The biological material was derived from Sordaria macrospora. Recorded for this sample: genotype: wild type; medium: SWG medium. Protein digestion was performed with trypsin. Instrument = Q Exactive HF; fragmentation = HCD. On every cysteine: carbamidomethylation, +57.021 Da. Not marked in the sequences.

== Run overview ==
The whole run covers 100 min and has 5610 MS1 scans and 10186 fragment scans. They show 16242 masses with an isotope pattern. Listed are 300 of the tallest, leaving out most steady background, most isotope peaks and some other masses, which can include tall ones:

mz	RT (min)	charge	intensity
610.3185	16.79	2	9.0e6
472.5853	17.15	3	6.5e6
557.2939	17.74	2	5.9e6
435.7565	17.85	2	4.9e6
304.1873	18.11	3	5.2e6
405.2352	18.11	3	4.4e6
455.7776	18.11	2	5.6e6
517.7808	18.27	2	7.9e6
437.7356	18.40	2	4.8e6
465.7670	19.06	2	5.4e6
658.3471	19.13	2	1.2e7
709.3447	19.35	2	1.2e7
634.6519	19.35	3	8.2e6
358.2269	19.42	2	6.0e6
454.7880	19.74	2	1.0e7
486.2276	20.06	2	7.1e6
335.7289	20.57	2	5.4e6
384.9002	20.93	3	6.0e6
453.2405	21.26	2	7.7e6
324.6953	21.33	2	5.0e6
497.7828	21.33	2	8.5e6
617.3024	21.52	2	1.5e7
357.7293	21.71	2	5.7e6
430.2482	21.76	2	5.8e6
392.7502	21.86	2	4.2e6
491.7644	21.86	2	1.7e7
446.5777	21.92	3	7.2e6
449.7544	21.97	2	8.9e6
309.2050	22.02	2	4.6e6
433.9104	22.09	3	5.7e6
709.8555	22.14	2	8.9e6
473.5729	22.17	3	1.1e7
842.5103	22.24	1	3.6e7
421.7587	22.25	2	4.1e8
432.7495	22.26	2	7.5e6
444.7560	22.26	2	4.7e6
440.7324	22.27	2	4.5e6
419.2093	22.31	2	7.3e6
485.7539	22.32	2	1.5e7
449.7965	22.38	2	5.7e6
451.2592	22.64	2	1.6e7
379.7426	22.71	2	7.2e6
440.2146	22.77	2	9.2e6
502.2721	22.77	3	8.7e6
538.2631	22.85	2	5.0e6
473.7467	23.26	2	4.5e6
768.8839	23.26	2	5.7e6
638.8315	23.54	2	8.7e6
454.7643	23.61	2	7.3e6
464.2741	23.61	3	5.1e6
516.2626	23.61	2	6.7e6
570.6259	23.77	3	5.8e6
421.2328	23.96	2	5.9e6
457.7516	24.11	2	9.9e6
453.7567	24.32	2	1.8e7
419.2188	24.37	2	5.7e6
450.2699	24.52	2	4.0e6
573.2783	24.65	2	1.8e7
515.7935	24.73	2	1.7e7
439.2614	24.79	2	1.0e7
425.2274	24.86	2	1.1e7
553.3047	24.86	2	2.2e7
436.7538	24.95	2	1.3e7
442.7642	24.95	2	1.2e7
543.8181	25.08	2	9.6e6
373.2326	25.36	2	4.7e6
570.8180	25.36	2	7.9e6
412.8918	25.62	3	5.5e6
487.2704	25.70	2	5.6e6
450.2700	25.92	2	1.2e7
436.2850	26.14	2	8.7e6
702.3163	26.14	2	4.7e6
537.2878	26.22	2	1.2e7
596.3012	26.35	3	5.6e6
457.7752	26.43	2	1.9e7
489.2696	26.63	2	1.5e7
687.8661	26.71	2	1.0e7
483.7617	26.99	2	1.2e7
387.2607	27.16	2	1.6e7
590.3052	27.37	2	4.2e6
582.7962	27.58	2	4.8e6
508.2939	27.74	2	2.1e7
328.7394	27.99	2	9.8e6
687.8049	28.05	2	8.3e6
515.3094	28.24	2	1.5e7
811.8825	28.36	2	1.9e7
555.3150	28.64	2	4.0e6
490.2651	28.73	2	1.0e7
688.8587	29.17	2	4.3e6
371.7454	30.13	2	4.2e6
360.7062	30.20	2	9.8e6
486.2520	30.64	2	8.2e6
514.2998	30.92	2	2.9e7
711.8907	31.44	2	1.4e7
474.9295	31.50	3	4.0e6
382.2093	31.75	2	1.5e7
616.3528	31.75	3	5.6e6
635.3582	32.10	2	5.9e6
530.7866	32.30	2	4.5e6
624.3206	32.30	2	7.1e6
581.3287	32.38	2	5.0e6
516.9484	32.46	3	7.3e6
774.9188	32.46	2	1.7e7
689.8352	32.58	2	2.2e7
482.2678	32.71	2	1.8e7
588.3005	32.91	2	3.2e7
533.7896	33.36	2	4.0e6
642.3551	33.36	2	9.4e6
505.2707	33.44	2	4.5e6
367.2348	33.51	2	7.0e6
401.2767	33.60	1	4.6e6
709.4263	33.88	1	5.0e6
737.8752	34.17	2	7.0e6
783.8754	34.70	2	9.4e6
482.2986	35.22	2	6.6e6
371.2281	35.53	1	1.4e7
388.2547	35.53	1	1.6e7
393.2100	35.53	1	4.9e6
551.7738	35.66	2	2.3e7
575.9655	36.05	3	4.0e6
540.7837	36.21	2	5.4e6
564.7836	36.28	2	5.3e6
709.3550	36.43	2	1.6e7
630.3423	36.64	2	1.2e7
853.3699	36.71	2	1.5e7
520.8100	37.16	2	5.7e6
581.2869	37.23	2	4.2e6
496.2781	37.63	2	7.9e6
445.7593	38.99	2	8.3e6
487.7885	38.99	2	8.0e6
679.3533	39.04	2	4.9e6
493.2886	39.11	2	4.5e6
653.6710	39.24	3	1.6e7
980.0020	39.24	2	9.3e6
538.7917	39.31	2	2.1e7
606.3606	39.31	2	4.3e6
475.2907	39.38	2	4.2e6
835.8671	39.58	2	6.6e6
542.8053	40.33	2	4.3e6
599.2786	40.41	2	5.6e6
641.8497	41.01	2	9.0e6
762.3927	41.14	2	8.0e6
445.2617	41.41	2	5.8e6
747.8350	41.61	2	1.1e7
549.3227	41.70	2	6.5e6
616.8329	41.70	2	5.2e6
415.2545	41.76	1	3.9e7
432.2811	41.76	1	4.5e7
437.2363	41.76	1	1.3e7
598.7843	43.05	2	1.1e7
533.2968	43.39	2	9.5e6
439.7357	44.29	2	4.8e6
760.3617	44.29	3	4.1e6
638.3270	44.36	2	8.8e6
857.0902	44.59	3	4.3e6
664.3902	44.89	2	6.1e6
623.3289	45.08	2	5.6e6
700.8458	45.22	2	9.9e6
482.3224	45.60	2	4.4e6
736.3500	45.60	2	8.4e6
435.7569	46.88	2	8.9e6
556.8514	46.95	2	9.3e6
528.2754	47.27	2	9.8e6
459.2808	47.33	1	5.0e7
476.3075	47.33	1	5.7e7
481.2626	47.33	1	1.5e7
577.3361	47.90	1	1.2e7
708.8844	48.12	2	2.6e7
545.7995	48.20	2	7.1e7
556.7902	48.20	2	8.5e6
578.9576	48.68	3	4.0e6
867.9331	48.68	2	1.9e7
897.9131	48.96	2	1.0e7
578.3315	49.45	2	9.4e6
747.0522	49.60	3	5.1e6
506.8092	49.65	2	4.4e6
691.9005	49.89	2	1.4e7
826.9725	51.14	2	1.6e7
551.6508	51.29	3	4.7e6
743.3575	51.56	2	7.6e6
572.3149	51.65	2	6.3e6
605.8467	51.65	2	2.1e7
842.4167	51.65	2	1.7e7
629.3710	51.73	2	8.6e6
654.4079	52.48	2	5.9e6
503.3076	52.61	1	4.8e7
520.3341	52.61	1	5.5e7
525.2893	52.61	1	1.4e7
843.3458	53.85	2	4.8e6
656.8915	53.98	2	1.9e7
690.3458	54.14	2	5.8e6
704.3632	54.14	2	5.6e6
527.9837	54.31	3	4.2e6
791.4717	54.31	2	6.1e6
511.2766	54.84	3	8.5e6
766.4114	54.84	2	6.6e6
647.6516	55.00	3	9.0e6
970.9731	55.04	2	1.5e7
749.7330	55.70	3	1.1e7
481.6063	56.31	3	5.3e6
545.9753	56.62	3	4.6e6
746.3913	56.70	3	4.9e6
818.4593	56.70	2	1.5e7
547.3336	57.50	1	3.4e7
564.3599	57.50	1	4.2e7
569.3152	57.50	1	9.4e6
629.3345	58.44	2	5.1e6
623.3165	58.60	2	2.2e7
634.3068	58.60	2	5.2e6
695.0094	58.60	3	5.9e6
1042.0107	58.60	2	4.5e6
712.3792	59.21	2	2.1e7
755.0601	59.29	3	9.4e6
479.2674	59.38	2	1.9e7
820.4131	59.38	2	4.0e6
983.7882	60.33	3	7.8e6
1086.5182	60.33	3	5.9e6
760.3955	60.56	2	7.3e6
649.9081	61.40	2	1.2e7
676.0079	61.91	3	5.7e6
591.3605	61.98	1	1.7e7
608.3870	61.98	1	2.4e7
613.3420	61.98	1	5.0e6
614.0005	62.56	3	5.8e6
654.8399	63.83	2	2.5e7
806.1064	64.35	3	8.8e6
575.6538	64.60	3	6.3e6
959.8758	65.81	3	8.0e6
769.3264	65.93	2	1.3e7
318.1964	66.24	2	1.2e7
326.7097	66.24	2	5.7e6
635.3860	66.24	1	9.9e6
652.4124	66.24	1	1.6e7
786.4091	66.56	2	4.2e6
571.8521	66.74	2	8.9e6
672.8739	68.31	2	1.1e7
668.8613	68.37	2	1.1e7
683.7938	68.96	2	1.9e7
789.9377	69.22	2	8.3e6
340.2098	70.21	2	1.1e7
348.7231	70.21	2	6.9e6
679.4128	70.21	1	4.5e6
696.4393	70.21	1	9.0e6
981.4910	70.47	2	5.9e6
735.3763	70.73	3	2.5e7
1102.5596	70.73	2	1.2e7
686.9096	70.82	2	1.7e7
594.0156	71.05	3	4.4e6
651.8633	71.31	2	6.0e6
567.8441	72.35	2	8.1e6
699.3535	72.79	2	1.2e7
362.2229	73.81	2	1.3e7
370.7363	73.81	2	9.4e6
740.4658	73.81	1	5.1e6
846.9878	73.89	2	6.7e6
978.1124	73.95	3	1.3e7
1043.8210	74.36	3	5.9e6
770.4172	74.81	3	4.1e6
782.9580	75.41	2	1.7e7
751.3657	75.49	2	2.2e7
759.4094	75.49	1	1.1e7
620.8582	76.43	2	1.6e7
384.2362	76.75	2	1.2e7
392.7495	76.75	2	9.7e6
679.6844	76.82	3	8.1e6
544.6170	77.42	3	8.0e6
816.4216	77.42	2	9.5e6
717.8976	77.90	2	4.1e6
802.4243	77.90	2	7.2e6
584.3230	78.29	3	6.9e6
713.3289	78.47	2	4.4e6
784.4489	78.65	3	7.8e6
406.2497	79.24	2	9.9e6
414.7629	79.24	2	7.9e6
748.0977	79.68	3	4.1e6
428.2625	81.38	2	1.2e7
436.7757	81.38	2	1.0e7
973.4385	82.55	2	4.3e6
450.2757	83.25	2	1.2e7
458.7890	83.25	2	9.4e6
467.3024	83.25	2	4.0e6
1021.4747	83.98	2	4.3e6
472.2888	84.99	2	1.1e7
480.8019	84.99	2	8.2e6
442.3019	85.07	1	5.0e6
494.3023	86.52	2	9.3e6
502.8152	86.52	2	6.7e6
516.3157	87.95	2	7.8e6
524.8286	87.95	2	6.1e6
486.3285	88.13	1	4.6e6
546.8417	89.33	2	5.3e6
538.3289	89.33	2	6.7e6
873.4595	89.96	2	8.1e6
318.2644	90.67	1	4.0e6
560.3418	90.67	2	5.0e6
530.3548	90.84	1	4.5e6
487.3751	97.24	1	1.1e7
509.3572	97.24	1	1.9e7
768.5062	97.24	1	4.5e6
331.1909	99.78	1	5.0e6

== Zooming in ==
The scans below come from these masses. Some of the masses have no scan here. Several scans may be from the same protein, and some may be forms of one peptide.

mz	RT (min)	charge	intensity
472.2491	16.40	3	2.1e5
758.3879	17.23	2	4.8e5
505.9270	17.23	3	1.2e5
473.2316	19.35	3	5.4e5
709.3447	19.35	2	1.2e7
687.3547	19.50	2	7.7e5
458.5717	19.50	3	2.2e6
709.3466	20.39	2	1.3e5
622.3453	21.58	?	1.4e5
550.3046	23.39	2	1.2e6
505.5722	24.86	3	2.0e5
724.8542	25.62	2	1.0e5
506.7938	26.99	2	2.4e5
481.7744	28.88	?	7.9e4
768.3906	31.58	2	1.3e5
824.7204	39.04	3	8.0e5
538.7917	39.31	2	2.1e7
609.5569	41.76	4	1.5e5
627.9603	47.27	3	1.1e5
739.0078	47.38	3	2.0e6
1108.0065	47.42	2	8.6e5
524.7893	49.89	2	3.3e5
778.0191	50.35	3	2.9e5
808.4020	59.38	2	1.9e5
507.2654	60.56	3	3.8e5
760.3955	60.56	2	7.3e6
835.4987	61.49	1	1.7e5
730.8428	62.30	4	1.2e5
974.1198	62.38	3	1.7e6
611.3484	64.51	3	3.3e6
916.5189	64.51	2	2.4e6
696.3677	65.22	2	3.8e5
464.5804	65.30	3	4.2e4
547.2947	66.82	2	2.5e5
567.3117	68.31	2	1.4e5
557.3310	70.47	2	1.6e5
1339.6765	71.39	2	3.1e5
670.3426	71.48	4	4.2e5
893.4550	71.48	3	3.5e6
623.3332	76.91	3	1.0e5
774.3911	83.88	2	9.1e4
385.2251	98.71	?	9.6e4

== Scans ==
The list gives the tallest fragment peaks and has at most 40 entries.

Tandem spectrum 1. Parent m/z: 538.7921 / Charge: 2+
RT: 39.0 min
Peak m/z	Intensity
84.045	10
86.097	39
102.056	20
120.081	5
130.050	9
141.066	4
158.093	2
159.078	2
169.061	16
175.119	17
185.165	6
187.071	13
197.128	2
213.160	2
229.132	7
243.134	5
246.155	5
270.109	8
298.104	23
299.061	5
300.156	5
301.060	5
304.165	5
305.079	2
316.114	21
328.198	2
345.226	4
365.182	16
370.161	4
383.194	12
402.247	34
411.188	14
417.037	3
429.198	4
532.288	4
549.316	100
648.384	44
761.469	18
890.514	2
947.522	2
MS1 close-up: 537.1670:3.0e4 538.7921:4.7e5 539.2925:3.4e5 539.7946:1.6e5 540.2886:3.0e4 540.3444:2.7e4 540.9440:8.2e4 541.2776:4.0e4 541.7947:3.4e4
Fragment annotation: y1 at 175.119 | y2 at 246.155 | y3 at 345.226 | y4 at 402.247 | y5 at 549.316 | y6 at 648.384 | y7 at 761.469 | y8 at 890.514 | b2 at 187.071 | b3 at 316.114 | b4 at 429.198 | y1-NH3 at 158.093 | y2-NH3 at 229.132 | y3-NH3 at 328.198 | y5-NH3 at 532.288 | b2-H2O at 169.061 | b3-H2O at 298.104 | b4-H2O at 411.188 | a1 at 102.056 | a2 at 159.078 | internal LV-CO at 185.165 | internal LV at 213.160 | internal EL at 243.134 | internal GEL at 300.156 | internal VFG at 304.165 | E-H2O immonium at 84.045 | L/I immonium at 86.097 | F immonium at 120.081
Sequence: EGELVFGVAR
Chance of being right: 0.99

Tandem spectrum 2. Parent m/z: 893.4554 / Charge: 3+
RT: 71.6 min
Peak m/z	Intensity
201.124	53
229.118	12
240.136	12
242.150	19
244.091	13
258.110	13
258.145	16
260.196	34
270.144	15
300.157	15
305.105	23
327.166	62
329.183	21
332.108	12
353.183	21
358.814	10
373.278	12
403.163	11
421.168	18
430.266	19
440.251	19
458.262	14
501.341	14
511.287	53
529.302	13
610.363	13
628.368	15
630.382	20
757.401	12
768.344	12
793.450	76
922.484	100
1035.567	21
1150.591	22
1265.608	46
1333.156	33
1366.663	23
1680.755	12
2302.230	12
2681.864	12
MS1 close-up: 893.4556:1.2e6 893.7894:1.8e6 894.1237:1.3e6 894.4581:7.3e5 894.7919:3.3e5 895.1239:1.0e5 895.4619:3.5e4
Fragment annotation: y2 at 260.196 | y3 at 373.278 | y4 at 501.341 | y5 at 630.382 | y6 at 793.450 | y7 at 922.484 | y8 at 1035.567 | y9 at 1150.591 | y10 at 1265.608 | y11 at 1366.663 | b2 at 201.124 | b5 at 458.262 | b6 at 529.302 | b7 at 628.368 | b8 at 757.401 | b3-H2O at 270.144 | b4-H2O at 327.166 | b5-H2O at 440.251 | b6-H2O at 511.287 | b7-H2O at 610.363 | a5 at 430.266 | internal VE at 229.118 | internal LQ at 242.150 | internal NE at 244.091 | internal EQ at 258.110 | internal LSG at 258.145 | internal SGIA at 329.183 | internal TDD at 332.108 | internal YEQ at 421.168
Sequence: SLSGIAVELQANETDDIEYEQIIK
Chance of being right: 0.99

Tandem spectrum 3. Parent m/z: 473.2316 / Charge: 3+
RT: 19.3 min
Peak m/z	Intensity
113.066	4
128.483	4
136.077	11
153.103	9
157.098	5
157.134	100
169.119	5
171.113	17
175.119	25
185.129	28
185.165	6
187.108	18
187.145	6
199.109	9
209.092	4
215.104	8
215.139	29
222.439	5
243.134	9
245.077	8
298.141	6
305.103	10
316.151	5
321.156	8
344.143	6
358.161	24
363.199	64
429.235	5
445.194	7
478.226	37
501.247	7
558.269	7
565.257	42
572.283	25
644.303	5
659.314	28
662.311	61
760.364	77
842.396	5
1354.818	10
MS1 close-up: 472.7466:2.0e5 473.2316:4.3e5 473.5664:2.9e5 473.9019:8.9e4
Fragment annotation: y1 at 175.119 | y3 at 363.199 | y4 at 478.226 | y5 at 565.257 | y6 at 662.311 | b2 at 243.134 | b3 at 358.161 | y6-H2O at 644.303 | y8-H2O at 842.396 | a2 at 215.139 | internal TP-CO at 171.113 | internal DV-CO at 187.108 | internal TP at 199.109 | internal DV at 215.104 | internal ED at 245.077 | internal DVT-H2O at 298.141 | internal DVT at 316.151 | internal EDV at 344.143 | internal EDVT at 445.194
Sequence: IEDVTPTPSDSTR
Chance of being right: 0.99

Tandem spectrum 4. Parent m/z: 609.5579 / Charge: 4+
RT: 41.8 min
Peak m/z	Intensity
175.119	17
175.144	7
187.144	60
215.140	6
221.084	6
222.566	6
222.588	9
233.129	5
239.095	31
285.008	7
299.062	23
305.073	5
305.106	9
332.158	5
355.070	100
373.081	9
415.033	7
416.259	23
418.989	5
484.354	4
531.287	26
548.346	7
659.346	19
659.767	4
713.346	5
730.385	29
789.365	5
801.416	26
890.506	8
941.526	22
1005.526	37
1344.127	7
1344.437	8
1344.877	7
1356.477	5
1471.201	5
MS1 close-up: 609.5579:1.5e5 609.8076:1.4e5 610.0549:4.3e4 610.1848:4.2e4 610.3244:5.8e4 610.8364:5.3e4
Fragment annotation: y1 at 175.119 | y4 at 416.259 | y5 at 531.287 | y6 at 659.346 | y7 at 730.385 | y8 at 801.416 | y7-NH3 at 713.346 | internal PYA at 332.158
Sequence: VKADRDESSPYAAMLAAQDVAAR
Chance of being right: 0.90

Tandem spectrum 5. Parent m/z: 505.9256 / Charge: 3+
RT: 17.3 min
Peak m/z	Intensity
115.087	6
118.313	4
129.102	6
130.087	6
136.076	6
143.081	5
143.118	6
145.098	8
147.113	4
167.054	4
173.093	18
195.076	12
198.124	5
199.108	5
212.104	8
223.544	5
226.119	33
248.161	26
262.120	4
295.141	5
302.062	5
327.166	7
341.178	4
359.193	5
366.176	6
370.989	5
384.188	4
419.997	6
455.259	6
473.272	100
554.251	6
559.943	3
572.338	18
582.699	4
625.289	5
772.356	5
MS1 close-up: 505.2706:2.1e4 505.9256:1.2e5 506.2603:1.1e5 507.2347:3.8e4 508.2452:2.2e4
Fragment annotation: y1 at 147.113 | y2 at 248.161 | y4 at 473.272 | y5 at 572.338 | b2 at 212.104 | b4 at 384.188 | y1-H2O at 129.102 | y1-NH3 at 130.087 | y3-NH3 at 359.193 | y4-H2O at 455.259 | b2-NH3 at 195.076 | b3-H2O at 295.141 | b4-H2O at 366.176 | b7-H2O at 625.289 | internal TA-CO at 145.098 | internal TA at 173.093 | internal PQ-CO at 198.124 | internal PT at 199.108 | internal PQ at 226.119 | internal PQT at 327.166
Sequence: NPTASTAETAVPQTK
Chance of being right: 0.99

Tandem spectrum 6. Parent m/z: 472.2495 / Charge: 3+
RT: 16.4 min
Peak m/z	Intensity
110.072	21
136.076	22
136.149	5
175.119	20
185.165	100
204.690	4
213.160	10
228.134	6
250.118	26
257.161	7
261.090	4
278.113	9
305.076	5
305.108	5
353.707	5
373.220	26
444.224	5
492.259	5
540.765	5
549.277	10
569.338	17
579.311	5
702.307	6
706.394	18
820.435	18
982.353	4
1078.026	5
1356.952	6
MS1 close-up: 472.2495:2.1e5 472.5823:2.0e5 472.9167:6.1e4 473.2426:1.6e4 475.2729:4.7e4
Fragment annotation: -
Sequence: no confident match

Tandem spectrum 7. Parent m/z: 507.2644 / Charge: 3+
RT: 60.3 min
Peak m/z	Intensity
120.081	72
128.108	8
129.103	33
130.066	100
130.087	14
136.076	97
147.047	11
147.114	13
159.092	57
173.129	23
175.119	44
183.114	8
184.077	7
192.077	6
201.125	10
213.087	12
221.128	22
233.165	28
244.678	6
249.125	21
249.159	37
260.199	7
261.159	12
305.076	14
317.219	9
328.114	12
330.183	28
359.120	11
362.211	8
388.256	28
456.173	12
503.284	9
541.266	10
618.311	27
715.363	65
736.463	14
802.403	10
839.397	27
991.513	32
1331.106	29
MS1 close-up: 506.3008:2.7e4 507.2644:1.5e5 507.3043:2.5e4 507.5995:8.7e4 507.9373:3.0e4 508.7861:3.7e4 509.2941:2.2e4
Fragment annotation: y1 at 147.114 | y2 at 260.199 | y3 at 317.219 | y4 at 388.256 | y5 at 503.284 | y6 at 618.311 | y7 at 715.363 | y8 at 802.403 | b2 at 201.125 | y1-H2O at 129.103 | y1-NH3 at 130.087 | b2-H2O at 183.114 | b3-H2O at 330.183 | a2 at 173.129 | internal PDD at 328.114 | internal DDAG at 359.120 | internal TFI at 362.211 | internal PDDAG at 456.173 | F immonium at 120.081 | W immonium at 159.092
Sequence: VTFIAWSPDDAGIK
Chance of being right: 0.99

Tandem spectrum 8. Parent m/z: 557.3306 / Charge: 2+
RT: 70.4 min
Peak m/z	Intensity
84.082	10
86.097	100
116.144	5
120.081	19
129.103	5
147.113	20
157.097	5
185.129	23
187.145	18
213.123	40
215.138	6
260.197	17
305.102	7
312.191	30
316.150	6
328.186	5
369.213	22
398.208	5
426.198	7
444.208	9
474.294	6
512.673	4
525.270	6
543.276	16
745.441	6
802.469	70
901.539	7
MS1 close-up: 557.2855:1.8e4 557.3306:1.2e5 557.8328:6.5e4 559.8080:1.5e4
Fragment annotation: y1 at 147.113 | y2 at 260.197 | y4 at 474.294 | y7 at 745.441 | y8 at 802.469 | y9 at 901.539 | b2 at 213.123 | b3 at 312.191 | b4 at 369.213 | y1-H2O at 129.103 | a2 at 185.129 | internal VG at 157.097 | internal SLD at 316.150 | internal LDV at 328.186 | K-NH3 immonium at 84.082 | L/I immonium at 86.097
Sequence: (fo)-AIVGASLDVIK
Chance of being right: 0.90

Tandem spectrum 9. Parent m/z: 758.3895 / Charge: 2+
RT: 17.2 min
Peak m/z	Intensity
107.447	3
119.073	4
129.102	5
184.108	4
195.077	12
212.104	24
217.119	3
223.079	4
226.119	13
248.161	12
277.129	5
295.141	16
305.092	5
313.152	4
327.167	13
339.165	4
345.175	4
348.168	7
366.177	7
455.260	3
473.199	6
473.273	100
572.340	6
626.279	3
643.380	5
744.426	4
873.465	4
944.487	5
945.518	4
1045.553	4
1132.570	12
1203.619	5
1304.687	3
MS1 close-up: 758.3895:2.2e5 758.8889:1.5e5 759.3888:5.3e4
The same neutral mass as scan 5, at another charge and at about the same time. Recurring here: that scan's b2, y2, y4 and y5.
Fragment annotation: y2 at 248.161 | y4 at 473.273 | y5 at 572.340 | y6 at 643.380 | y7 at 744.426 | y8 at 873.465 | y10 at 1045.553 | y11 at 1132.570 | y12 at 1203.619 | y13 at 1304.687 | b2 at 212.104 | b3 at 313.152 | y1-H2O at 129.102 | y4-H2O at 455.260 | b2-NH3 at 195.077 | b3-H2O at 295.141 | b4-H2O at 366.177 | b7-NH3 at 626.279 | a2 at 184.108 | internal PQ at 226.119 | internal PQT at 327.167
Sequence: NPTASTAETAVPQTK
Chance of being right: 0.99

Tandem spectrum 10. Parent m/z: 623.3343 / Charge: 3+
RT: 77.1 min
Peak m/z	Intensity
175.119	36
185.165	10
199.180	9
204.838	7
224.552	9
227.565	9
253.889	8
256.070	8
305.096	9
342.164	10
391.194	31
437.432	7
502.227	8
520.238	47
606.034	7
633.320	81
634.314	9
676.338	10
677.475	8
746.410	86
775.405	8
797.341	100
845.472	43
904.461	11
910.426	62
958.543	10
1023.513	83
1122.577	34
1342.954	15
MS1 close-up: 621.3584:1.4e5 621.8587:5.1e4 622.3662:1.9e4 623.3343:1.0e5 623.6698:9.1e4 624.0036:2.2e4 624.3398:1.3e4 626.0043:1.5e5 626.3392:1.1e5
Fragment annotation: y1 at 175.119 | y3 at 391.194 | y4 at 520.238 | y5 at 633.320 | y6 at 746.410 | y7 at 845.472 | b7 at 797.341 | b8 at 910.426 | b9 at 1023.513 | b10 at 1122.577 | y4-H2O at 502.227
Sequence: (fo)-GPVREDDILVLLESER
Chance of being right: 0.85

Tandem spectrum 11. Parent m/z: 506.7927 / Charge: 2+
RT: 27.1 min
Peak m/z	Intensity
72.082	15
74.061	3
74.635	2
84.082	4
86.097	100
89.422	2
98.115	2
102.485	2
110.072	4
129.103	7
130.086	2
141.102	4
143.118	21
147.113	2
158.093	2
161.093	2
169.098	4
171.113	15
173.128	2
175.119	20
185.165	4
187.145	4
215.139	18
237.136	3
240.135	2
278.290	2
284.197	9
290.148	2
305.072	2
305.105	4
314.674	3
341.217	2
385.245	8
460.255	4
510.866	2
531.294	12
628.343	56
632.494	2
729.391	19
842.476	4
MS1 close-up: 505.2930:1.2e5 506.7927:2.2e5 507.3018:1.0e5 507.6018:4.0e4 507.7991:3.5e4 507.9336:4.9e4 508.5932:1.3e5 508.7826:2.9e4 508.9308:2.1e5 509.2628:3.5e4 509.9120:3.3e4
Fragment annotation: y1 at 147.113 | y7 at 729.391 | y8 at 842.476 | b2 at 171.113 | b3 at 284.197 | b4 at 341.217 | y1-H2O at 129.103 | y1-NH3 at 130.086 | a2 at 143.118 | V immonium at 72.082 | K-NH3 immonium at 84.082 | L/I immonium at 86.097
Sequence: VAIGGDKPQK
Chance of being right: 0.90

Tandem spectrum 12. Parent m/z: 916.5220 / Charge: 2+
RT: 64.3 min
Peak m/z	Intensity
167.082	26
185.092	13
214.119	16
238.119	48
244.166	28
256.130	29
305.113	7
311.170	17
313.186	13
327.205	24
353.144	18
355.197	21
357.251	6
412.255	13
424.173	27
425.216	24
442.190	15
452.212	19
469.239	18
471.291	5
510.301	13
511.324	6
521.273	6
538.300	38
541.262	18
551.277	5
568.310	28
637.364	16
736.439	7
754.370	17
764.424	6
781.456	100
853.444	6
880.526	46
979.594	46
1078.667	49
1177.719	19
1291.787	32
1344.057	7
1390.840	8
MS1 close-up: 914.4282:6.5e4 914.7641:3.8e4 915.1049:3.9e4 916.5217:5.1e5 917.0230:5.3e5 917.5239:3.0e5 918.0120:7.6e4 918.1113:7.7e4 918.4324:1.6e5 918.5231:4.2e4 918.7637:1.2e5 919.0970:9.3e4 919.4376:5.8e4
Fragment annotation: y2 at 244.166 | y3 at 357.251 | y4 at 471.291 | y7 at 781.456 | y8 at 880.526 | y9 at 979.594 | y10 at 1078.667 | y11 at 1177.719 | y12 at 1291.787 | y13 at 1390.840 | b5 at 442.190 | b6 at 541.262 | b8 at 754.370 | b9 at 853.444 | y7-NH3 at 764.424 | b4-H2O at 353.144 | a3 at 256.130 | internal PS-H2O at 167.082 | internal PS at 185.092 | internal VN at 214.119 | internal VPN at 311.170 | internal VNV at 313.186 | internal VNL at 327.205 | internal PSAV at 355.197 | internal VNVV at 412.255 | internal PNVN at 425.216 | internal PSAVN at 469.239 | internal PNVNL at 538.300 | internal PSAVNV at 568.310
Sequence: DAPSAVNVVVVPNVNLPK
Chance of being right: 0.99

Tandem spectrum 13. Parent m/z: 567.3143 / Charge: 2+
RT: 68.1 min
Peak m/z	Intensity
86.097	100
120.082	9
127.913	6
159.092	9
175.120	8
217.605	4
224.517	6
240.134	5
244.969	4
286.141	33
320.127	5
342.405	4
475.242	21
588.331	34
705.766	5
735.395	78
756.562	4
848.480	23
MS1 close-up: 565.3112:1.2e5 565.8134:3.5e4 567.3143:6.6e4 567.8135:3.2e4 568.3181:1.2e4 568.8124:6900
Fragment annotation: y1 at 175.120 | y3 at 475.242 | y4 at 588.331 | y5 at 735.395 | y6 at 848.480 | b3 at 286.141 | L/I immonium at 86.097 | F immonium at 120.082 | W immonium at 159.092
Sequence: GDLLFLWNR
Chance of being right: 0.90

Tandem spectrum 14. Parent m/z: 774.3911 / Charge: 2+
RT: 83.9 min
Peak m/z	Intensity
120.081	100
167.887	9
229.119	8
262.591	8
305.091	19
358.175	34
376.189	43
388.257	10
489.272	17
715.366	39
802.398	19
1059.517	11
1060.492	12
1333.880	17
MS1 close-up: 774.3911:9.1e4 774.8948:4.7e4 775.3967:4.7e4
Fragment annotation: y4 at 388.257 | y7 at 715.366 | y8 at 802.398 | y10 at 1059.517 | b2 at 229.119 | b3 at 376.189 | b4 at 489.272 | b3-H2O at 358.175 | F immonium at 120.081
Sequence: (fo)-VTFIAWSPDDAGIK
Chance of being right: 0.40

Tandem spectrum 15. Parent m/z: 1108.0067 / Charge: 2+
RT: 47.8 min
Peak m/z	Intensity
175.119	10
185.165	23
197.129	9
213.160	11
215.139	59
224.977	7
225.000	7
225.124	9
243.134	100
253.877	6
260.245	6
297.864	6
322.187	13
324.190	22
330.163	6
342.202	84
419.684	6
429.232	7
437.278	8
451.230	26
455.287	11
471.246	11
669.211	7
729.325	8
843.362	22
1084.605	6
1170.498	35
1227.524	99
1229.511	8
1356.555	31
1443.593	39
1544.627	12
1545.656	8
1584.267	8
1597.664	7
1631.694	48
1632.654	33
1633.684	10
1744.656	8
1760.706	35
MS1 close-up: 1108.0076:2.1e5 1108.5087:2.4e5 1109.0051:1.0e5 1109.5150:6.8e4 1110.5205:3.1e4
Fragment annotation: y1 at 175.119 | y2 at 322.187 | y3 at 451.230 | y5 at 729.325 | y6 at 843.362 | y9 at 1170.498 | y10 at 1227.524 | y11 at 1356.555 | y12 at 1443.593 | y13 at 1544.627 | y14 at 1631.694 | y15 at 1760.706 | b2 at 243.134 | b3 at 342.202 | b4 at 455.287 | b2-H2O at 225.124 | b3-H2O at 324.190 | b4-H2O at 437.278 | a2 at 215.139 | internal IV-CO at 185.165 | internal IV at 213.160 | internal IES at 330.163 | internal VIES at 429.232
Sequence: EIVIESTSEGPTENYDEFR
Chance of being right: 0.99

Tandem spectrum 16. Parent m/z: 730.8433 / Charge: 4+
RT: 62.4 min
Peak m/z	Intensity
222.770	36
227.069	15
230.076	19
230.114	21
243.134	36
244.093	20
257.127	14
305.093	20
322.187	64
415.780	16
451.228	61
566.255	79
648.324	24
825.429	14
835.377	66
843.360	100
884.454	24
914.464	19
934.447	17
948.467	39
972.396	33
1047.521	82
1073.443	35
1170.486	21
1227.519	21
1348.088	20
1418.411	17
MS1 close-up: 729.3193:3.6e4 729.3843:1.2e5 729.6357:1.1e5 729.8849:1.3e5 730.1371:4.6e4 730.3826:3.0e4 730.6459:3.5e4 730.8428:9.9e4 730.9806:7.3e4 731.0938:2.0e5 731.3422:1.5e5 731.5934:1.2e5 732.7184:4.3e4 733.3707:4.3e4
Relative to scan 15, this peptide measures about 705.35 Da heavier. Recurring here: that scan's y2, y3, y6, y9 and y10. Moved by the same mass: scan 15's b2 to 948.467 (b8 here).
Fragment annotation: y2 at 322.187 | y3 at 451.228 | y4 at 566.255 | y6 at 843.360 | y7 at 972.396 | y8 at 1073.443 | y9 at 1170.486 | y10 at 1227.519 | b7 at 835.377 | b8 at 948.467 | b9 at 1047.521 | internal EI at 243.134 | internal EN at 244.093
Sequence: LSDDFKEIVIESTSEGPTENYDEFR
Chance of being right: 0.90

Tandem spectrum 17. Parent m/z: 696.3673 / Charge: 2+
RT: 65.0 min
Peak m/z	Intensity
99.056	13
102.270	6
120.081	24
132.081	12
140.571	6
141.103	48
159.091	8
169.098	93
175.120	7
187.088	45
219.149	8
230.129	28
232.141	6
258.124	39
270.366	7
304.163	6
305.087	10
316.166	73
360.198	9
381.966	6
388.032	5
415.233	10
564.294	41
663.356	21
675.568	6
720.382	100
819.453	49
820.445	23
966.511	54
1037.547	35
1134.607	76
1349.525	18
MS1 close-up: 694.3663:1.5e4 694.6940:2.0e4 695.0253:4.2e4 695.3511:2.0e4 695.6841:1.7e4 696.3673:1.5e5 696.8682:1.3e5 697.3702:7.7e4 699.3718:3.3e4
Fragment annotation: y1 at 175.120 | y2 at 232.141 | y4 at 360.198 | y6 at 564.294 | y7 at 663.356 | y8 at 720.382 | y9 at 819.453 | y10 at 966.511 | y11 at 1037.547 | y12 at 1134.607 | b2 at 258.124 | a2 at 230.129 | internal PA-CO at 141.103 | internal PA at 169.098 | internal FVG at 304.163 | internal PAF at 316.166 | internal PAFV at 415.233 | F immonium at 120.081 | W immonium at 159.091
Sequence: AWPAFVGVGFGAGR
Chance of being right: 0.99

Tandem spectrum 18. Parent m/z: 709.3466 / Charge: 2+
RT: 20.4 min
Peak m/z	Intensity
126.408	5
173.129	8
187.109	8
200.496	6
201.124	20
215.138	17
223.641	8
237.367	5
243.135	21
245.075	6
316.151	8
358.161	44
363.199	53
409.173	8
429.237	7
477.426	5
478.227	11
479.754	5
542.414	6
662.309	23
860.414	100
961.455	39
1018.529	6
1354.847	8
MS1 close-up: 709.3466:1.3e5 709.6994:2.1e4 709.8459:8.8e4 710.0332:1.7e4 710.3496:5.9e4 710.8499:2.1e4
Same neutral mass as scan 3, in a different charge state. The peaks in common include that scan's b2, b3, y3, y4 and y6.
Fragment annotation: y3 at 363.199 | y4 at 478.227 | y6 at 662.309 | y8 at 860.414 | y9 at 961.455 | b2 at 243.135 | b3 at 358.161 | a2 at 215.138 | internal VT-CO at 173.129 | internal VT at 201.124 | internal ED at 245.075 | internal DVT at 316.151
Sequence: IEDVTPTPSDSTR
Chance of being right: 0.99

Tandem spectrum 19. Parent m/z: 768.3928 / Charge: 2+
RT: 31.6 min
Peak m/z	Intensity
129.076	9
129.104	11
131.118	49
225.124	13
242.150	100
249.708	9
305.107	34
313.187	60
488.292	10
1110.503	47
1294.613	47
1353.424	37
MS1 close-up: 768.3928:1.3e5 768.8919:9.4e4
Fragment annotation: y4 at 488.292 | y9 at 1110.503 | y11 at 1294.613 | b2 at 242.150 | b3 at 313.187 | y1-H2O at 129.104 | b2-NH3 at 225.124
Sequence: LQALSDEYQNLNK
Chance of being right: 0.90

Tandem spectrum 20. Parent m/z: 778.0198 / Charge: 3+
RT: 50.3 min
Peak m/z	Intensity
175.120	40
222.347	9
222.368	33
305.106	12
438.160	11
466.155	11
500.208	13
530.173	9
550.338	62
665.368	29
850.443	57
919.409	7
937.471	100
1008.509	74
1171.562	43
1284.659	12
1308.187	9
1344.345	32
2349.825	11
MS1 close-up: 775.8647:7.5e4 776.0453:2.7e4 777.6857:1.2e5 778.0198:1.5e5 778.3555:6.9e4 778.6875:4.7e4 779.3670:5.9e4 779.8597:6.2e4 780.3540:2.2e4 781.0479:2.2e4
Fragment annotation: y1 at 175.120 | y4 at 550.338 | y5 at 665.368 | y7 at 850.443 | y8 at 937.471 | y9 at 1008.509 | y10 at 1171.562 | y11 at 1284.659 | b5 at 500.208
Sequence: GDNNVSDDTELYASGQDYLVR isolated at M+1
Chance of being right: 0.90

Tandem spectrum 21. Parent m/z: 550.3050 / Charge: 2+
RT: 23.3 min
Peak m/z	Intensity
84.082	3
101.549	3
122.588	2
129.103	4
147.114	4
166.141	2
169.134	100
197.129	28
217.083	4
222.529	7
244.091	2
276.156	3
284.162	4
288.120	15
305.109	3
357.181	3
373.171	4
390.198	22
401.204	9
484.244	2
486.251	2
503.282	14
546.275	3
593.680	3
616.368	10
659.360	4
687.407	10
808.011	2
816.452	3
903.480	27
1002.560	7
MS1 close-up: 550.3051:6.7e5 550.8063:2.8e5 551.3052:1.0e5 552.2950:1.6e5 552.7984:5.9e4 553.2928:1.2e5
Fragment annotation: y1 at 147.114 | y2 at 276.156 | y3 at 390.198 | y4 at 503.282 | y5 at 616.368 | y6 at 687.407 | y7 at 816.452 | y8 at 903.480 | y9 at 1002.560 | b2 at 197.129 | b3 at 284.162 | b5 at 484.244 | y1-H2O at 129.103 | y3-NH3 at 373.171 | y4-NH3 at 486.251 | a2 at 169.134 | internal SE at 217.083 | internal NE at 244.091 | internal SEA at 288.120 | internal LNE at 357.181 | internal SEAL at 401.204 | K-NH3 immonium at 84.082
Sequence: PVSEALLNEK
Chance of being right: 0.99

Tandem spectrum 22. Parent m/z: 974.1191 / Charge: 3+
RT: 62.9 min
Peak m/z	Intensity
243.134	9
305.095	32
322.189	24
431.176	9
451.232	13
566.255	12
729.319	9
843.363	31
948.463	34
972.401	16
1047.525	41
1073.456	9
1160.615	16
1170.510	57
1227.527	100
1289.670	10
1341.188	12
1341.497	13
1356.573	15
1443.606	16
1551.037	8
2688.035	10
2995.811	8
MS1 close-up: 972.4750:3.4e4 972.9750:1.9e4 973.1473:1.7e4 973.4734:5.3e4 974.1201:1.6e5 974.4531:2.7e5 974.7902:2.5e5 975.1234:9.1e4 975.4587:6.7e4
Same neutral mass as scan 16, in a different charge state and at about the same time. Recurring here: scan 16's y2, y3, y4, y6, y7, y8, y9 and y10.
Fragment annotation: y2 at 322.189 | y3 at 451.232 | y4 at 566.255 | y5 at 729.319 | y6 at 843.363 | y7 at 972.401 | y8 at 1073.456 | y9 at 1170.510 | y10 at 1227.527 | y11 at 1356.573 | y12 at 1443.606 | b4 at 431.176 | b8 at 948.463 | b9 at 1047.525 | b10 at 1160.615 | b11 at 1289.670 | internal EI at 243.134
Sequence: LSDDFKEIVIESTSEGPTENYDEFR
Chance of being right: 0.99

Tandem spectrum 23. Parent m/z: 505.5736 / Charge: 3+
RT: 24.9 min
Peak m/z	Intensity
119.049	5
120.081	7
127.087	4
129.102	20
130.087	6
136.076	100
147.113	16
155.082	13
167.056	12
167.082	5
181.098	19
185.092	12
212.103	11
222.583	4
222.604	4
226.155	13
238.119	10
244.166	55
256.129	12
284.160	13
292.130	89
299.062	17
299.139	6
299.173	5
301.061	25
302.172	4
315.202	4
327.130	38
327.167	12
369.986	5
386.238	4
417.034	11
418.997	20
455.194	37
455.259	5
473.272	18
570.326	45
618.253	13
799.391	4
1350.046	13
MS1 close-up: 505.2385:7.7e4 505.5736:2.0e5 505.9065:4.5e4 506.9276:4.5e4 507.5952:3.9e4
Fragment annotation: y1 at 147.113 | y2 at 244.166 | y3 at 315.202 | y4 at 386.238 | y5 at 473.272 | y6 at 570.326 | y9 at 799.391 | b2 at 292.130 | b3 at 455.194 | b4 at 618.253 | y1-H2O at 129.102 | y1-NH3 at 130.087 | y2-H2O at 226.155 | y5-H2O at 455.259 | internal PG-CO at 127.087 | internal PG at 155.082 | internal PS-H2O at 167.082 | internal PS at 185.092 | internal PGG at 212.103 | internal PSA-H2O at 238.119 | internal PSA at 256.129 | internal PGGD at 327.130 | internal PSAA at 327.167 | Y immonium at 136.076
Sequence: YQYYPGGDPSAAPK isolated at M+1
Chance of being right: 0.99

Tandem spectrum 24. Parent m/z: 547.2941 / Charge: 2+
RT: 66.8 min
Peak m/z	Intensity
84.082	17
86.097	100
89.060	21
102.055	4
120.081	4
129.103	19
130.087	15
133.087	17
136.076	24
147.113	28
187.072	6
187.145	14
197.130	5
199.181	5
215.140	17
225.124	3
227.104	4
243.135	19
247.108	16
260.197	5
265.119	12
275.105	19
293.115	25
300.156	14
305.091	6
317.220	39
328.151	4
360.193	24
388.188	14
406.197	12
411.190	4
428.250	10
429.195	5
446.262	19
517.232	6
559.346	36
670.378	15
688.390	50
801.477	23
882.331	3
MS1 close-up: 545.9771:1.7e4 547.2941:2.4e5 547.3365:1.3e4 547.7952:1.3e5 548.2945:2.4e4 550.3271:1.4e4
Fragment annotation: y1 at 147.113 | y2 at 260.197 | y3 at 317.220 | y4 at 446.262 | y5 at 559.346 | y6 at 688.390 | y7 at 801.477 | b2 at 293.115 | b3 at 406.197 | y1-H2O at 129.103 | y1-NH3 at 130.087 | y4-H2O at 428.250 | y6-H2O at 670.378 | b2-H2O at 275.105 | b3-H2O at 388.188 | b4-H2O at 517.232 | a2 at 265.119 | internal EG at 187.072 | internal TL-CO at 187.145 | internal TL-H2O at 197.130 | internal TL at 215.140 | internal LE-H2O at 225.124 | internal LE at 243.135 | internal LEG at 300.156 | K-NH3 immonium at 84.082 | L/I immonium at 86.097 | E immonium at 102.055 | Y immonium at 136.076
Sequence: (fo)-YTLELEGLK
Chance of being right: 0.85

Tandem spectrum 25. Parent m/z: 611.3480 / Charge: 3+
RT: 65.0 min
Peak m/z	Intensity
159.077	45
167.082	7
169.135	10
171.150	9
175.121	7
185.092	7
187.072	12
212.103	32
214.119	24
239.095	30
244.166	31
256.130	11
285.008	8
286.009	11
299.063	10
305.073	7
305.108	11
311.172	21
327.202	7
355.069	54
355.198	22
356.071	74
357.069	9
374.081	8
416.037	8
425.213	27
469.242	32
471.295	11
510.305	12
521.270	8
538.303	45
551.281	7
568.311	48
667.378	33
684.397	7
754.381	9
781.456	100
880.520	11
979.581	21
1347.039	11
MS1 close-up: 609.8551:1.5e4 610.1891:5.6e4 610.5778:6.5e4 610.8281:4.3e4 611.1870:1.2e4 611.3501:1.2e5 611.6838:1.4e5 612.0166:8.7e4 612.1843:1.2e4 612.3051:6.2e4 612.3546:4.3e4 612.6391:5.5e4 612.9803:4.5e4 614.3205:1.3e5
The same neutral mass as scan 12, at another charge. The peaks in common include scan 12's b8, y2, y4, y7, y8 and y9.
Fragment annotation: y2 at 244.166 | y4 at 471.295 | y6 at 684.397 | y7 at 781.456 | y8 at 880.520 | y9 at 979.581 | b2 at 187.072 | b8 at 754.381 | y6-NH3 at 667.378 | a2 at 159.077 | a3 at 256.130 | internal VPN at 311.172 | internal VNL at 327.202 | internal PSAV at 355.198 | internal PNVN at 425.213 | internal PSAVN at 469.242 | internal PNVNL at 538.303 | internal PSAVNV at 568.311
Sequence: DAPSAVNVVVVPNVNLPK
Chance of being right: 0.90

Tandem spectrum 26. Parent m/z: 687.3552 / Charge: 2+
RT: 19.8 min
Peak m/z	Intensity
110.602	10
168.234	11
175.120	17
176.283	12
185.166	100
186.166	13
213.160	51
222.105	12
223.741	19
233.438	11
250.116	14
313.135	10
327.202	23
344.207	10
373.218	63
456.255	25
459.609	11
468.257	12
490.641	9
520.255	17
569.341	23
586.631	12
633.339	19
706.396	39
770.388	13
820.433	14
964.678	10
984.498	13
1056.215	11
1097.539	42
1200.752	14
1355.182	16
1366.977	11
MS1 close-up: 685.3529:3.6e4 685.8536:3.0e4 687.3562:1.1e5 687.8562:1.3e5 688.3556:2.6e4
Fragment annotation: y1 at 175.120 | y3 at 373.218 | y4 at 520.255 | y5 at 633.339 | y6 at 770.388 | b2 at 213.160 | b3 at 327.202 | y4-CH4SO at 456.255 | y5-CH4SO at 569.341 | y6-CH4SO at 706.396 | a2 at 185.166
Sequence: VINYNHLM(ox)PTR
Chance of being right: 0.99

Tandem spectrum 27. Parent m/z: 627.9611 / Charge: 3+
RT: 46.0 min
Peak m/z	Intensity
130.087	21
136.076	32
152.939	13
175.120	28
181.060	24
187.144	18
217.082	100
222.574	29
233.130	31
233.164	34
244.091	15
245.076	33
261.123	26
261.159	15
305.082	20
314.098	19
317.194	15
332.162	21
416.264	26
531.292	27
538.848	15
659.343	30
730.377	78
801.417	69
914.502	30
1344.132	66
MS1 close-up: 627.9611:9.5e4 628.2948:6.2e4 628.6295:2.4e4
Against scan 4, the neutral mass is about 553.34 Da lighter. The peaks in common include scan 4's y1, y4, y5, y6, y7 and y8.
Fragment annotation: y1 at 175.120 | y3 at 317.194 | y4 at 416.264 | y5 at 531.292 | y6 at 659.343 | y7 at 730.377 | y8 at 801.417 | y9 at 914.502 | b2 at 245.076 | b3-H2O at 314.098 | a2 at 217.082 | internal PY-CO at 233.130 | internal QD at 244.091 | internal PY at 261.123 | internal PYA at 332.162 | Y immonium at 136.076
Sequence: DESSPYAAM(ox)LAAQDVAAR
Chance of being right: 0.99

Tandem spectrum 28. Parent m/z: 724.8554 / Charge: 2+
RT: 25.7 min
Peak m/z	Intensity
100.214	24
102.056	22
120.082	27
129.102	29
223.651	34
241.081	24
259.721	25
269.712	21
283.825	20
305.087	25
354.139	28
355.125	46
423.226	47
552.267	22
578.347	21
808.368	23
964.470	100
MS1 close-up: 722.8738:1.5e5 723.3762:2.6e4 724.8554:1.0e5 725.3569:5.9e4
Fragment annotation: y3 at 423.226 | y4 at 552.267 | y6 at 808.368 | y8 at 964.470 | y1-H2O at 129.102 | b2-NH3 at 241.081 | b3-H2O at 354.139 | b3-NH3 at 355.125 | E immonium at 102.056 | F immonium at 120.082
Sequence: QENLGVQQEFEK
Chance of being right: 0.90

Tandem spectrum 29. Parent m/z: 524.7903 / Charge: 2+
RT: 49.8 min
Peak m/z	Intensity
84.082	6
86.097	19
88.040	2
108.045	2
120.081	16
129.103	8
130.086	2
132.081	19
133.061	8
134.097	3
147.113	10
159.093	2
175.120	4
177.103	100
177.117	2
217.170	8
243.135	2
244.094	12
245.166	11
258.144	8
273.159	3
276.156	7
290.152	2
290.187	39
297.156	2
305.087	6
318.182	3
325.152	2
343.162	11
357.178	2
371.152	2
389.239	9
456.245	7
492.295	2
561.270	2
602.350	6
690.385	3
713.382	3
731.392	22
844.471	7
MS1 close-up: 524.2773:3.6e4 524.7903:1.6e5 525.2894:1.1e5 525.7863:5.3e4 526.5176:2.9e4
Fragment annotation: y1 at 147.113 | y2 at 276.156 | y3 at 389.239 | b2 at 258.144 | y1-H2O at 129.103 | y1-NH3 at 130.086 | K-NH3 immonium at 84.082 | L/I immonium at 86.097
Sequence: KEAM(ox)LALEK
Chance of being right: 0.90

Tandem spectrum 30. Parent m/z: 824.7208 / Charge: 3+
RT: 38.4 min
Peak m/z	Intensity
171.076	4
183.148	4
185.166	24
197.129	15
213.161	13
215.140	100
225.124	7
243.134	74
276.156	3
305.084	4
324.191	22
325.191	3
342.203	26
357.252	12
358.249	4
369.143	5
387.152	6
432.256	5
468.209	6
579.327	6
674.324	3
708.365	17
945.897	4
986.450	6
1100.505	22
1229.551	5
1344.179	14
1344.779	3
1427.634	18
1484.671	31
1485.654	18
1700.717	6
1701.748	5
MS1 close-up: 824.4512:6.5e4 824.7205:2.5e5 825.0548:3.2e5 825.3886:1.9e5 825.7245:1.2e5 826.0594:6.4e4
Relative to scan 15, the neutral mass is about 257.14 Da heavier. Recurring here: that scan's b2 and b3. Moved by the same mass: that scan's y1 to 432.256 (y3 here), y2 to 579.327 (y4 here), y3 to 708.365 (y5 here), y5 to 986.450 (y7 here), y6 to 1100.505 (y8 here).
Fragment annotation: y2 at 276.156 | y3 at 432.256 | y4 at 579.327 | y5 at 708.365 | y7 at 986.450 | y8 at 1100.505 | y9 at 1229.551 | y11 at 1427.634 | y12 at 1484.671 | y14 at 1700.717 | b2 at 243.134 | b3 at 342.203 | b2-H2O at 225.124 | b3-H2O at 324.191 | a2 at 215.140 | internal IV-CO at 185.166 | internal IV at 213.161
Sequence: EIVIESTSEGPTENYDEFREK
Chance of being right: 0.99

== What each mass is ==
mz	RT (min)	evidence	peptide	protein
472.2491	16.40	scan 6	unlabelled	-
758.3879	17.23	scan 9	NPTASTAETAVPQTK	Uncharacterized protein (A0A8S8ZPS1)
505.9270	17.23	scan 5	NPTASTAETAVPQTK	Uncharacterized protein (A0A8S8ZPS1)
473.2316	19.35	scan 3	IEDVTPTPSDSTR	40S ribosomal protein S14 (A0A8S8ZK84)
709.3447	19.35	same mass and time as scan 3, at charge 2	IEDVTPTPSDSTR	40S ribosomal protein S14 (A0A8S8ZK84)
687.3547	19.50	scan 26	VINYNHLM(ox)PTR	60S ribosomal protein L27 (A0A8S8ZN93)
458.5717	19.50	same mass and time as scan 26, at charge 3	VINYNHLM(ox)PTR	60S ribosomal protein L27 (A0A8S8ZN93)
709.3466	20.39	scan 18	IEDVTPTPSDSTR	40S ribosomal protein S14 (A0A8S8ZK84)
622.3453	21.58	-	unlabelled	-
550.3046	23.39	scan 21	PVSEALLNEK	MICOS complex subunit MIC10 (A0A8S8ZST7)
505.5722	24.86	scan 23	YQYYPGGDPSAAPK isolated at M+1	Uncharacterized protein (A0A8S8ZPS1)
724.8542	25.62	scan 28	QENLGVQQEFEK	Prefoldin subunit 6 (A0A8S8ZHB4)
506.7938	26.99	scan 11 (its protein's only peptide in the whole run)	VAIGGDKPQK	threonine--tRNA ligase (A0A8S8ZFC1) (rests on one peptide)
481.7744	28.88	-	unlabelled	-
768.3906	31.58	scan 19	LQALSDEYQNLNK	Prefoldin subunit 6 (A0A8S8ZHB4)
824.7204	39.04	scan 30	EIVIESTSEGPTENYDEFREK	Cofilin (A0A8S9A0L3)
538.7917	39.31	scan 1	EGELVFGVAR	40S ribosomal protein S14 (A0A8S8ZK84)
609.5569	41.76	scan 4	VKADRDESSPYAAMLAAQDVAAR	40S ribosomal protein S14 (A0A8S8ZK84)
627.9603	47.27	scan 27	DESSPYAAM(ox)LAAQDVAAR	40S ribosomal protein S14 (A0A8S8ZK84)
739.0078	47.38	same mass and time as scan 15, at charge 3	EIVIESTSEGPTENYDEFR	Cofilin (A0A8S9A0L3)
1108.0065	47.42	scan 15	EIVIESTSEGPTENYDEFR	Cofilin (A0A8S9A0L3)
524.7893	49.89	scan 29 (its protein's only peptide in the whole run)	KEAM(ox)LALEK	SET domain-containing protein (A0A8S8ZWZ7) (rests on one peptide)
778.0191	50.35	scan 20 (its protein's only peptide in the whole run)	GDNNVSDDTELYASGQDYLVR isolated at M+1	Signal peptidase complex catalytic subunit SEC11 (A0A8S8ZM12) (rests on one peptide)
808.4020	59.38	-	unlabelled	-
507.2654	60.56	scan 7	VTFIAWSPDDAGIK	Cofilin (A0A8S9A0L3)
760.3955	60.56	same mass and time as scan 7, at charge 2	VTFIAWSPDDAGIK	Cofilin (A0A8S9A0L3)
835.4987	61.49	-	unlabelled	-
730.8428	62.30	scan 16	LSDDFKEIVIESTSEGPTENYDEFR	Cofilin (A0A8S9A0L3)
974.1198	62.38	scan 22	LSDDFKEIVIESTSEGPTENYDEFR	Cofilin (A0A8S9A0L3)
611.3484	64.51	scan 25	DAPSAVNVVVVPNVNLPK	Uncharacterized protein (A0A8S8ZPS1)
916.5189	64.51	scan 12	DAPSAVNVVVVPNVNLPK	Uncharacterized protein (A0A8S8ZPS1)
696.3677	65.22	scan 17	AWPAFVGVGFGAGR	MICOS complex subunit MIC10 (A0A8S8ZST7)
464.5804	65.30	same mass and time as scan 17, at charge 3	AWPAFVGVGFGAGR	MICOS complex subunit MIC10 (A0A8S8ZST7)
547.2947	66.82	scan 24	(fo)-YTLELEGLK	60S ribosomal protein L27 (A0A8S8ZN93)
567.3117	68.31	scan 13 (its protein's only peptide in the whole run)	GDLLFLWNR	Signal peptidase complex catalytic subunit SEC11 (A0A8S8ZM12) (rests on one peptide)
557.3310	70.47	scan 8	(fo)-AIVGASLDVIK	Large ribosomal subunit protein eL24-related N-terminal domain-containing protein (A0A8S8ZWC4)
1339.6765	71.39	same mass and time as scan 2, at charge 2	SLSGIAVELQANETDDIEYEQIIK	Cofilin (A0A8S9A0L3)
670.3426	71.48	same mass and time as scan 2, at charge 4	SLSGIAVELQANETDDIEYEQIIK	Cofilin (A0A8S9A0L3)
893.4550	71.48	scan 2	SLSGIAVELQANETDDIEYEQIIK	Cofilin (A0A8S9A0L3)
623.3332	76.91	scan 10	(fo)-GPVREDDILVLLESER	40S ribosomal protein S28 (A0A8S8ZXU8)
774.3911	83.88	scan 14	(fo)-VTFIAWSPDDAGIK (only a guess)	Cofilin (A0A8S9A0L3), if the peptide is right
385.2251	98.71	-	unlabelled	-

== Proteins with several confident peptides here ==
- Scans 1, 3, 4, 18 and 27: 4 peptides of 40S ribosomal protein S14 (SMACR_02109, A0A8S8ZK84). These scans cover residues 22-31, 61-83 and 128-140 of its 150 residues.
- Scans 2, 7, 15, 16, 22 and 30: 5 peptides of Cofilin (SMACR_12757, A0A8S9A0L3). These scans cover residues 12-38, 76-89 and 104-127 of its 135 residues. Scan 14 may belong here too.
- Scans 5, 9, 12, 23 and 25: 3 peptides of Uncharacterized protein (SMACR_05460, A0A8S8ZPS1). These scans cover residues 55-69 and 83-114 of its 128 residues.
- Scans 13 and 20: 2 peptides of Signal peptidase complex catalytic subunit SEC11 (SMACR_01075, A0A8S8ZM12). These scans cover residues 57-65 and 108-128 of its 172 residues.
- Scans 17 and 21: 2 peptides of MICOS complex subunit MIC10 (SMACR_05330, A0A8S8ZST7). These scans cover residues 20-29 and 60-73 of its 93 residues.
- Scans 19 and 28: 2 peptides of Prefoldin subunit 6 (SMACR_07469, A0A8S8ZHB4). These scans cover residues 9-21 and 38-49 of its 126 residues.
- Scans 24 and 26: 2 peptides of 60S ribosomal protein L27 (SMACR_02509, A0A8S8ZN93). These scans cover residues 73-92 of its 135 residues.